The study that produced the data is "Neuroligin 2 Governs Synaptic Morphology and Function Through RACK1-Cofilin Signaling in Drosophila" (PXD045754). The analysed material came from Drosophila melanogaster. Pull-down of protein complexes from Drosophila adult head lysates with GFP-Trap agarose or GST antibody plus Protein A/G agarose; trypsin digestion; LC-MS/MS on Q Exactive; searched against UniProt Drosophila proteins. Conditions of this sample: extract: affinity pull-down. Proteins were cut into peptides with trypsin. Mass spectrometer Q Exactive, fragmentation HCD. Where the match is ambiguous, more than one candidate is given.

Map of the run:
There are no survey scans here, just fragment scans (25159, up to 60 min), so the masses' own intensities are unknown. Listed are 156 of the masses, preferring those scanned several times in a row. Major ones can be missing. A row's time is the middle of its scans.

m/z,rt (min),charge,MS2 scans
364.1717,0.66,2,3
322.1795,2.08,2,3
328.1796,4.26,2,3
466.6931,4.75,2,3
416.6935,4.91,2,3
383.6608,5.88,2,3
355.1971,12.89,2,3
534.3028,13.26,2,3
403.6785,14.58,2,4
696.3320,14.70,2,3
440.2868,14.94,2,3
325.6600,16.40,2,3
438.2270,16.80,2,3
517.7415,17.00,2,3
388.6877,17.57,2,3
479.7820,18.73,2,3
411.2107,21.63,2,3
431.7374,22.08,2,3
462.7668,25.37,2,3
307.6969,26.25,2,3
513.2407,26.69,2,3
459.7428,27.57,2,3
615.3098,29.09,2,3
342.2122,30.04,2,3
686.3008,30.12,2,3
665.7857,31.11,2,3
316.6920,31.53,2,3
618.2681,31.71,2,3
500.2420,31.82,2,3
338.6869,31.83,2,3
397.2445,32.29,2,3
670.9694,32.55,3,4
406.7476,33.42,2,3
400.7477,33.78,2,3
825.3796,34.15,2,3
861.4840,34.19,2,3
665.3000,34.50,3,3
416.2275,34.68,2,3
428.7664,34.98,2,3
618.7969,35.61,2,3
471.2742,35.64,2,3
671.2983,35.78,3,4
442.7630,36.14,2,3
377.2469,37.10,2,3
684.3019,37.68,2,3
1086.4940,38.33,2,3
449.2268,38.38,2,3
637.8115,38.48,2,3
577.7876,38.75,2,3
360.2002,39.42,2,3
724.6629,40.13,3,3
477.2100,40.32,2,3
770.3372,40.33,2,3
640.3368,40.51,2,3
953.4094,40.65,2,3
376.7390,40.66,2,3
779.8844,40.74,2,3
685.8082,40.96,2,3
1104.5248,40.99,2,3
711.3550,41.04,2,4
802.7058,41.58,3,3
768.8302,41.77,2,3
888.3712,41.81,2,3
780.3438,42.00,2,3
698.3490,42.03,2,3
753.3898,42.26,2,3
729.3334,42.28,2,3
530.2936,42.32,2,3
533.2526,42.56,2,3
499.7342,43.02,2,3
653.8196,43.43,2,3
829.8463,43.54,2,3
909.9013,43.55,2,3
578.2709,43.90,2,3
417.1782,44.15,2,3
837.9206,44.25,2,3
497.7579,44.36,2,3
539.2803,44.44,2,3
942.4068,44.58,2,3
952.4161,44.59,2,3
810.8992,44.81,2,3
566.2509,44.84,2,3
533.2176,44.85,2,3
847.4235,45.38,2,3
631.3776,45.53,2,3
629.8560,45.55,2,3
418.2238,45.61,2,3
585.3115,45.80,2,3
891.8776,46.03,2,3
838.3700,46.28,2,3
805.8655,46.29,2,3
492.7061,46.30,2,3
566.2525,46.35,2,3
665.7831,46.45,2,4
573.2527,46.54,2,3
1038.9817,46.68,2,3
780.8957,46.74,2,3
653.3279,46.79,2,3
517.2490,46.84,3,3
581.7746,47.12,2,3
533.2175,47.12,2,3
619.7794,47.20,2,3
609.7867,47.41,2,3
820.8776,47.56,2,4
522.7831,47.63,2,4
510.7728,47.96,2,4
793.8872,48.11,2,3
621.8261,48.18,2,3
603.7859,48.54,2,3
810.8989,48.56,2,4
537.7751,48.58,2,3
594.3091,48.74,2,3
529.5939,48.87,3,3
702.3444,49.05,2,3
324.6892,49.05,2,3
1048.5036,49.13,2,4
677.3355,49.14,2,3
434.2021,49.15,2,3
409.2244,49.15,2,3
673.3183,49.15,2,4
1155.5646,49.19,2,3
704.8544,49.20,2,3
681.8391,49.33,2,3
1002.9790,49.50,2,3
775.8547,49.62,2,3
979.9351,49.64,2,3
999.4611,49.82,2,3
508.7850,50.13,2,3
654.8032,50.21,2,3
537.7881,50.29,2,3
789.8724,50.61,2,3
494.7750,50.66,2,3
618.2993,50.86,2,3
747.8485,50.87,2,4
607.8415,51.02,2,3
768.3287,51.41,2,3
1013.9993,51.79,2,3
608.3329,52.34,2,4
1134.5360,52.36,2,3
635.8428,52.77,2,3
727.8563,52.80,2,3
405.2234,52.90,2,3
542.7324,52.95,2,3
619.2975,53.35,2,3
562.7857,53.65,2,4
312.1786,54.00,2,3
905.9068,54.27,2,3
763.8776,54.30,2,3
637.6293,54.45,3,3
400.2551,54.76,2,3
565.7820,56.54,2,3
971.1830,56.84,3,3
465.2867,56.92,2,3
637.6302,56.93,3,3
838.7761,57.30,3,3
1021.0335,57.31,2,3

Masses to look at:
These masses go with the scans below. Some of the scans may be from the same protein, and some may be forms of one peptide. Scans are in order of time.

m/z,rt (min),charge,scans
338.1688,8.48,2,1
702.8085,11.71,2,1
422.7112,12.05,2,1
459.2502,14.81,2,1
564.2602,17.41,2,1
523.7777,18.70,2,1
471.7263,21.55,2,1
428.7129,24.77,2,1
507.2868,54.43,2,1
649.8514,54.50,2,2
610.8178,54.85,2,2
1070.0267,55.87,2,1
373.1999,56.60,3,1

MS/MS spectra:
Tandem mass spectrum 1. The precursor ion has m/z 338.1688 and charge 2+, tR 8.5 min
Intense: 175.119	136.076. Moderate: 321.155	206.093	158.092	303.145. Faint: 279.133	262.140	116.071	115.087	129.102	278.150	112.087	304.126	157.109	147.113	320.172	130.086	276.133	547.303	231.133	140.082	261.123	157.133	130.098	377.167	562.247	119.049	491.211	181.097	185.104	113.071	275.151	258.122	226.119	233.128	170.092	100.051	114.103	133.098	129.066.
Peaks accounted for:
y1-H2O: 129.102
y1-NH3: 130.086
y1: 147.113
a2: 157.133
y2: 262.140
y3: 377.167
y5: 491.211
y6: 562.247
Best hit: IAGGN[Deamidated]DK
P(correct): 85%
Alternatives: other [15%]
Source protein: Small ribosomal subunit protein eS6 (RpS6, P29327)

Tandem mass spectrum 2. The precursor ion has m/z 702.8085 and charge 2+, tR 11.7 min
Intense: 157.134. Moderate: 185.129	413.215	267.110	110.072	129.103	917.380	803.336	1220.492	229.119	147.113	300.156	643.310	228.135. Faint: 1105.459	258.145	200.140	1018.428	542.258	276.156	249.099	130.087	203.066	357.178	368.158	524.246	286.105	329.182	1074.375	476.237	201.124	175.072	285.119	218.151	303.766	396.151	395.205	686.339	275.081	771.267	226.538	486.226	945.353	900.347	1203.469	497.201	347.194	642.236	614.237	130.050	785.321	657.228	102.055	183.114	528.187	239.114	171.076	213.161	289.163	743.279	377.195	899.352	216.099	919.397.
Peaks accounted for:
Imm-E: 102.055
Imm-H: 110.072
y1-H2O: 129.103
y1-NH3: 130.087
y1: 147.113
a2: 157.134
DS-CO internal: 175.072
b2: 185.129
LD-CO internal: 201.124
DS internal: 203.066
TN internal: 216.099
LD internal: 229.119
EH-CO internal: 239.114
EH-H2O internal: 249.099
y2-H2O: 258.145
EH internal: 267.110
NC[Carbamidomethyl] internal: 275.081
y2: 276.156
b3: 300.156
TEH internal: 368.158
y3-H2O: 395.205
EHE internal: 396.151
y3: 413.215
TEHE internal: 497.201
y4-H2O: 524.246
C[Carbamidomethyl]TEH internal: 528.187
y4: 542.258
y5: 643.310
y6-H2O: 785.321
y6: 803.336
y7-NH3: 900.347
y7: 917.380
y8: 1018.428
y9: 1105.459
y10-NH3: 1203.469
y10: 1220.492
Best hit: ALDSTNC[Carbamidomethyl]TEHEK
P(correct): 99%
Source protein: Muscle LIM protein 60A (Mlp60A, B7YZP9)

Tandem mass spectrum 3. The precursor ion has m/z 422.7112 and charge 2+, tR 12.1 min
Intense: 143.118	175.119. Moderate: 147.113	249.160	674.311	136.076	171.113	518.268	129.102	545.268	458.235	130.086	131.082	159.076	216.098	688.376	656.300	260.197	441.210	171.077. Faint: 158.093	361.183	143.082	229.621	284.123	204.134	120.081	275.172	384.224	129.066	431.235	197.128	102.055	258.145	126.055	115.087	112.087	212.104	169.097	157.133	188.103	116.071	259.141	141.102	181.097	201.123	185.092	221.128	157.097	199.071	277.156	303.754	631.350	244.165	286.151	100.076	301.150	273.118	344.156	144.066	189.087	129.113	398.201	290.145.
Peaks accounted for:
Imm-E: 102.055
Imm-R-NH3: 112.087
Imm-R: 129.113
PA-CO internal: 141.102
a2: 143.118
SP-CO internal: 157.097
y1-NH3: 158.093
PA internal: 169.097
b2: 171.113
y1: 175.119
SP internal: 185.092
y4²⁺: 229.621
y2-NH3: 273.118
PAD internal: 284.123
y2: 290.145
y3-NH3: 344.156
y3: 361.183
y4-NH3: 441.210
y4: 458.235
y5: 545.268
y6-H2O: 656.300
y6: 674.311
Best hit: AVESPADR
P(correct): 99%
Source protein: Electrogenic aspartate/glutamate antiporter Aralar, mitochondrial (Aralar, Q9VA73)

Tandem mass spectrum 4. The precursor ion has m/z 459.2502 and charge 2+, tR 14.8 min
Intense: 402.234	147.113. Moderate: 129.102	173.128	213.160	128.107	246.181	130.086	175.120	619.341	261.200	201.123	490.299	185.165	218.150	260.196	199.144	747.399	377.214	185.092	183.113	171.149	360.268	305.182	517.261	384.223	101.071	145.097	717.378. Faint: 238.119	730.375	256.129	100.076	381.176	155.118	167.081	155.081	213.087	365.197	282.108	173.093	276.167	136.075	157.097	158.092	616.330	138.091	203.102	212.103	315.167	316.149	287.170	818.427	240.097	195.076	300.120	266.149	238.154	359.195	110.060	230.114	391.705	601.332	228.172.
Peaks accounted for:
y1-H2O: 129.102
y1-NH3: 130.086
y1: 147.113
a2: 173.128
b2-H2O: 183.113
b2: 201.123
y2: 218.150
PSA-H2O internal: 238.119
PSA internal: 256.129
DPS-H2O internal: 282.108
y3-H2O: 287.170
DPS internal: 300.120
y3: 305.182
TVD internal: 316.149
y7²⁺: 359.195
y4-H2O: 384.223
y4: 402.234
y5: 517.261
y6: 616.330
y7: 717.378
y8: 818.427
Best hit: VTTVDPSAK
P(correct): 99%
Source protein: Fatty acyl-CoA reductase (CG17560-RA, H0RN87)

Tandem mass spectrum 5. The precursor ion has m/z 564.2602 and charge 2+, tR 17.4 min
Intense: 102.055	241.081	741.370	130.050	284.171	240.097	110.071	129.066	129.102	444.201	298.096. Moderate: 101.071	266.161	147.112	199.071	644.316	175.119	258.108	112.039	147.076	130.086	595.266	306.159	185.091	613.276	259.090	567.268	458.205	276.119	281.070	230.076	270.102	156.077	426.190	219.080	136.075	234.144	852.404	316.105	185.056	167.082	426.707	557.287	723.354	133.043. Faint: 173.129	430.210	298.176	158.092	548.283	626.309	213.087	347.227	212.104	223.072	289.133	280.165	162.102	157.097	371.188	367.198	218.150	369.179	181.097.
Peaks accounted for:
Imm-Q: 101.071
a1: 102.055
Imm-H: 110.071
y1-H2O: 129.102
b1: 130.050
y1-NH3: 130.086
Imm-C(cam): 133.043
y1: 147.112
PS-CO internal: 157.097
PS-H2O internal: 167.082
PS internal: 185.091
EQ-H2O internal: 240.097
b2-H2O: 241.081
EQ internal: 258.108
b2: 259.090
y2-H2O: 266.161
C[Carbamidomethyl]H-CO internal: 270.102
PSI-H2O internal: 280.165
y2: 284.171
C[Carbamidomethyl]H internal: 298.096
PSI internal: 298.176
y6²⁺: 371.188
y3-H2O: 426.190
y7-NH3²⁺: 426.707
y3: 444.201
PSIC[Carbamidomethyl] internal: 458.205
y4: 557.287
PSIC[Carbamidomethyl]H internal: 595.266
y5-H2O: 626.309
y5: 644.316
y6-H2O: 723.354
y6: 741.370
y7-NH3: 852.404
Best hit: [Acetyl]-SEQPSIC[Carbamidomethyl]HK
P(correct): 99%
Source protein: MIP06432p1 (Dmel\CG34325, Q9VXC1)

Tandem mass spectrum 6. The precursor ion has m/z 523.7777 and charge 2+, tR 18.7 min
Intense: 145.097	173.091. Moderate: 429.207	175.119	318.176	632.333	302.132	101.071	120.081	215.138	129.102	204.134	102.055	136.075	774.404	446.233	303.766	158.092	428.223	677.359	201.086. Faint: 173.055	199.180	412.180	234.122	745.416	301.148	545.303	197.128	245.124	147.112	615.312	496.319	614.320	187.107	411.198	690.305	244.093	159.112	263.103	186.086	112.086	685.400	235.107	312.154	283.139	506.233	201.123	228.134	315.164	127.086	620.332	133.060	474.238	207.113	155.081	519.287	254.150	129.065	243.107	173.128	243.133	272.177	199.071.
Peaks accounted for:
Imm-Q: 101.071
Imm-E: 102.055
y1-H2O: 129.102
a2: 145.097
y1: 147.112
b2-H2O: 155.081
b2: 173.091
IS-CO internal: 173.128
y2-NH3: 187.107
AE internal: 201.086
IS internal: 201.123
y2: 204.134
EI-CO internal: 215.138
VQ internal: 228.134
QN internal: 243.107
EI internal: 243.133
y3-NH3: 301.148
b3: 302.132
SVQ internal: 315.164
y3: 318.176
y4-H2O: 428.223
y4-NH3: 429.207
y4: 446.233
y5: 545.303
y6-H2O: 614.320
y6-NH3: 615.312
y6: 632.333
y7: 745.416
Best hit: TAEISVQNGK
P(correct): 99%
Source protein: Fatty acyl-CoA reductase (CG17560-RA, H0RN87)

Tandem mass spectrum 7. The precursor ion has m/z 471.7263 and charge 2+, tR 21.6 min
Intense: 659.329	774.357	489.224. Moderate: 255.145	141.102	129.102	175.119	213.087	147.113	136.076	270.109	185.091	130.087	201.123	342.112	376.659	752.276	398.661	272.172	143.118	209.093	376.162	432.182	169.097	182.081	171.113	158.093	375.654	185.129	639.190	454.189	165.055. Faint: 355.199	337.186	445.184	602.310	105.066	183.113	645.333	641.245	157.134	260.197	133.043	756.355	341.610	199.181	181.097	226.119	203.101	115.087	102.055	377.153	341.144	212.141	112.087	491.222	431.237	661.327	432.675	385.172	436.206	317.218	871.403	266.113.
Peaks accounted for:
Imm-R-NH3: 112.087
Imm-C(cam): 133.043
a2: 141.102
GL-CO internal: 143.118
y1-NH3: 158.093
b2: 169.097
GL internal: 171.113
y1: 175.119
PD-CO internal: 185.091
PD internal: 213.087
y2-NH3: 255.145
b3-H2O: 266.113
PDG internal: 270.109
y2: 272.172
b4: 341.144
y8²⁺: 436.206
y4: 489.224
y5: 602.310
y6: 659.329
y7: 774.357
y8: 871.403
Best hit: APDGLGC[Carbamidomethyl]PR
P(correct): 99%
Source protein: Muscle LIM protein 60A (Mlp60A, B7YZP9)

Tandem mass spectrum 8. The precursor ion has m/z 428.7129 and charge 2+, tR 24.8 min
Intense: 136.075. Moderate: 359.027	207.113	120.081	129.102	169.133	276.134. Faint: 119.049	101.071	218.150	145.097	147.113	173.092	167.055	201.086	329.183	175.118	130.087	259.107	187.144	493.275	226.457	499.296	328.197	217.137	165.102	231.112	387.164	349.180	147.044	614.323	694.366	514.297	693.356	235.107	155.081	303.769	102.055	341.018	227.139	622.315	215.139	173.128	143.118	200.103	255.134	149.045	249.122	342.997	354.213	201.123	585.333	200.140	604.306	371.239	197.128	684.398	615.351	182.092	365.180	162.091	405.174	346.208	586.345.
Peaks accounted for:
Imm-Q: 101.071
Imm-E: 102.055
Imm-F: 120.081
y1-H2O: 129.102
y1-NH3: 130.087
Imm-Y: 136.075
y1: 147.113
AE-CO internal: 173.092
QA internal: 200.103
y2-H2O: 200.140
AE internal: 201.086
y2-NH3: 201.123
a2: 207.113
y2: 218.150
b2: 235.107
FQ internal: 276.134
y3-H2O: 328.197
y3-NH3: 329.183
y3: 346.208
EFQ-H2O internal: 387.164
EFQ internal: 405.174
y4: 493.275
y5-H2O: 604.306
y5: 622.315
y6: 693.356
Best hit: YAEFQAK
P(correct): 99%
Source protein: Elongation factor 1-gamma (eEF1gamma, Q9NJH0)

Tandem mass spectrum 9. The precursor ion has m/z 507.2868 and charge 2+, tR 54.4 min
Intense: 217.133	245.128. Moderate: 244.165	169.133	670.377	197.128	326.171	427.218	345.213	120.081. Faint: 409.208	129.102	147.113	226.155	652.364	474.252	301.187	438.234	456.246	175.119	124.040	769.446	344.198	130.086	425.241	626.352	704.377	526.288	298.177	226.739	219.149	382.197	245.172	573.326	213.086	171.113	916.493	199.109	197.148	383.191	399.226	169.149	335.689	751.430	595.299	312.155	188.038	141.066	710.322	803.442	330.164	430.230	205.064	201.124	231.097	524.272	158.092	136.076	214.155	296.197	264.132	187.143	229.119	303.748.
Peaks accounted for:
Imm-F: 120.081
y1-H2O: 129.102
y1-NH3: 130.086
y1: 147.113
VP-CO internal: 169.133
TP-CO internal: 171.113
VP internal: 197.128
TP internal: 199.109
ET-H2O internal: 213.086
a2: 217.133
y2-H2O: 226.155
y4-NH3²⁺: 229.119
ET internal: 231.097
y2: 244.165
b2: 245.128
VPV internal: 296.197
VET-H2O internal: 312.155
PVE internal: 326.171
VET internal: 330.164
y6²⁺: 335.689
b3: 344.198
y3: 345.213
VPVE internal: 425.241
PVET internal: 427.218
y4-H2O: 456.246
y4: 474.252
PVETP internal: 524.272
y5: 573.326
y6-H2O: 652.364
y6: 670.377
y7-H2O: 751.430
y7: 769.446
Best hit: PFVPVETPK
P(correct): 99%
Source protein: Muscle LIM protein 60A (Mlp60A, B7YZP9)

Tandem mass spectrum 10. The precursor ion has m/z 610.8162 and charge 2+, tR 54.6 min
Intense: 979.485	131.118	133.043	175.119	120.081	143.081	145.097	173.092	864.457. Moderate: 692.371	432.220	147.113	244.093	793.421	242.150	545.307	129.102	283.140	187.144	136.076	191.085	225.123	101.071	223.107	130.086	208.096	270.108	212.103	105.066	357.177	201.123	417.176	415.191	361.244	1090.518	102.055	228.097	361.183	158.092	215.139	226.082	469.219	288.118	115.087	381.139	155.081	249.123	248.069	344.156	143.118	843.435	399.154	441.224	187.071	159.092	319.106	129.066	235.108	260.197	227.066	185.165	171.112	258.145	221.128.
Peaks accounted for:
Imm-Q: 101.071
Imm-E: 102.055
Imm-F: 120.081
y1-NH3: 158.092
y1: 175.119
b2-NH3: 225.123
b2: 242.150
DAT-H2O internal: 270.108
DAT internal: 288.118
y3-NH3: 344.156
b3: 357.177
y3: 361.183
y4-NH3: 415.191
y4: 432.220
y5: 545.307
y6: 692.371
y7: 793.421
y8: 864.457
y9: 979.485
y10-NH3: 1090.518
Best hit: LQDATFLAGER
P(correct): 99%
Source protein: Elongation factor 1-gamma (eEF1gamma, Q9NJH0)

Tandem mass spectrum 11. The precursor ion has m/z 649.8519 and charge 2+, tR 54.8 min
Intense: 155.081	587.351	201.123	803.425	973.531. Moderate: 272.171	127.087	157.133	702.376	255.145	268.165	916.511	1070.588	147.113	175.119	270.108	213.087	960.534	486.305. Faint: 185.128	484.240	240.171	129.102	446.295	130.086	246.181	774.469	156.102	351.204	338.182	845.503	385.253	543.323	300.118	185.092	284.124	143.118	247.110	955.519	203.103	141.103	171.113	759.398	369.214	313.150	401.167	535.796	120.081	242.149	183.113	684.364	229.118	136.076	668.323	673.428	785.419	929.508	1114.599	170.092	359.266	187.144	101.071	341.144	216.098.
Peaks accounted for:
PG-CO internal: 127.087
GL-CO internal: 143.118
PG internal: 155.081
GL internal: 171.113
y1: 175.119
TT-H2O internal: 185.092
a2: 201.123
TT internal: 203.103
b2: 229.118
y2-NH3: 255.145
IPG internal: 268.165
y2: 272.171
PGLT internal: 369.214
y3: 385.253
PGLTD internal: 484.240
y4: 486.305
y10²⁺: 535.796
y5: 587.351
y6-H2O: 684.364
y6: 702.376
y7-H2O: 785.419
y7: 803.425
y8: 916.511
y9-H2O: 955.519
y9: 973.531
y10: 1070.588
Best hit: DIPGLTDTTIPR
P(correct): 99%
Source protein: Small ribosomal subunit protein eS6 (RpS6, P29327)
Further peaks fit a co-eluting peptide: ALGPDATNLSLVK, 2+, precursor 649.87. Ions: y1 147.113, b2 185.128, b3 242.149, y2 246.181, y3 359.266, y4 446.295, y6 673.428, y7 774.469, y8 845.503, y9 960.534

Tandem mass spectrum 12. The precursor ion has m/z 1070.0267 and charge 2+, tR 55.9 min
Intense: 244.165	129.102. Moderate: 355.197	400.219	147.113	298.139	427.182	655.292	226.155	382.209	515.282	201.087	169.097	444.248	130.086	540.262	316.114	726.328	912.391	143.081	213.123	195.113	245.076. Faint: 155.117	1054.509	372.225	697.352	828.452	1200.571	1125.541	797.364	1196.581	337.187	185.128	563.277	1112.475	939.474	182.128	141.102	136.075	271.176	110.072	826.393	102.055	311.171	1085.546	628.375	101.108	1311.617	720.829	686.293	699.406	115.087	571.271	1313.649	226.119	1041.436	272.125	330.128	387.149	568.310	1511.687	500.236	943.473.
Peaks accounted for:
a1: 101.108
Imm-E: 102.055
AA-CO internal: 115.087
y1-H2O: 129.102
y1-NH3: 130.086
PA-CO internal: 141.102
AA internal: 143.081
y1: 147.113
PA internal: 169.097
b2-H2O: 182.128
AL internal: 185.128
AE internal: 201.087
y2-H2O: 226.155
y2: 244.165
DE internal: 245.076
b3: 271.176
AAE internal: 272.125
AEP internal: 298.139
ADE internal: 316.114
AEE internal: 330.128
y3-H2O: 355.197
a4: 372.225
b4-H2O: 382.209
AADE internal: 387.149
b4: 400.219
EPAE internal: 427.182
y4: 444.248
y5: 515.282
b11²⁺: 563.277
b6: 568.310
y6: 628.375
PAEELD internal: 655.292
b7: 697.352
y7: 699.406
b14²⁺: 720.829
b8: 826.393
y8: 828.452
b9: 939.474
y9: 943.473
b10: 1054.509
y11: 1085.546
b11: 1125.541
b12: 1196.581
y12: 1200.571
b13: 1311.617
y13: 1313.649
b15: 1511.687
Best hit: KAAEPAEELDAADEALAAEPK
P(correct): 99%
Source protein: Elongation factor 1-gamma (eEF1gamma, Q9NJH0)

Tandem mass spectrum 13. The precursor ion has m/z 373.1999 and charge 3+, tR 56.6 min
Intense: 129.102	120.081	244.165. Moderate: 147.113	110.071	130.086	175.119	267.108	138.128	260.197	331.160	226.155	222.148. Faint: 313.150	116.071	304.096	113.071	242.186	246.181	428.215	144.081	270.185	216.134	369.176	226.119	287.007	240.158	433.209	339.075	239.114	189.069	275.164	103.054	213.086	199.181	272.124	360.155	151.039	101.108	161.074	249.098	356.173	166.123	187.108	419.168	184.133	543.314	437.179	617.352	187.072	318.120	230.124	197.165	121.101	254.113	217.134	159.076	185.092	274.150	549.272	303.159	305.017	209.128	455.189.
Peaks accounted for:
Imm-K: 101.108
Imm-F: 120.081
y1-H2O: 129.102
y1-NH3: 130.086
y1: 147.113
b2: 216.134
y2-H2O: 226.155
y2: 244.165
b3-H2O: 313.150
b3: 331.160
DPF internal: 360.155
b4: 428.215
y5: 543.314
Best hit: SKDPFDALPK
P(correct): 99%
Source protein: Elongation factor 1-gamma (eEF1gamma, Q9NJH0)

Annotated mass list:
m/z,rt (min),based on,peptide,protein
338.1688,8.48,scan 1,IAGGN[Deamidated]DK,RpS6
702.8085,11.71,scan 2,ALDSTNC[Carbamidomethyl]TEHEK,Mlp60A
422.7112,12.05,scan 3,AVESPADR,Aralar
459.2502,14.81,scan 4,VTTVDPSAK,Fatty acyl-CoA reductase (H0RN87)
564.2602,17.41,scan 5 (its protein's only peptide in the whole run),[Acetyl]-SEQPSIC[Carbamidomethyl]HK,MIP06432p1 (Q9VXC1) (rests on one peptide)
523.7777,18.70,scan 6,TAEISVQNGK,Fatty acyl-CoA reductase (H0RN87)
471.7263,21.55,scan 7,APDGLGC[Carbamidomethyl]PR,Mlp60A
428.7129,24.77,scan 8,YAEFQAK,eEF1gamma
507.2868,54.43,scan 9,PFVPVETPK,Mlp60A
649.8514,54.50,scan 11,DIPGLTDTTIPR,RpS6
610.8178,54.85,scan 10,LQDATFLAGER,eEF1gamma
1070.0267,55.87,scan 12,KAAEPAEELDAADEALAAEPK,eEF1gamma
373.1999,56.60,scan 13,SKDPFDALPK,eEF1gamma

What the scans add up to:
- Scans 1 and 11: 2 peptides of Small ribosomal subunit protein eS6 (RpS6, P29327). These scans cover residues 52-58 and 120-131 of its 248 residues.
- Scans 2, 7 and 9: 3 peptides of Muscle LIM protein 60A (Mlp60A, B7YZP9). These scans cover residues 2-10, 44-55 and 102-110 of its 486 residues.
- Scans 4 and 6: 2 peptides of Fatty acyl-CoA reductase (CG17560-RA, H0RN87). These scans cover residues 276-284 and 304-313 of its 509 residues.
- Scans 8, 10, 12 and 13: 4 peptides of Elongation factor 1-gamma (eEF1gamma, Q9NJH0). These scans cover residues 142-152, 217-223 and 251-281 of its 431 residues.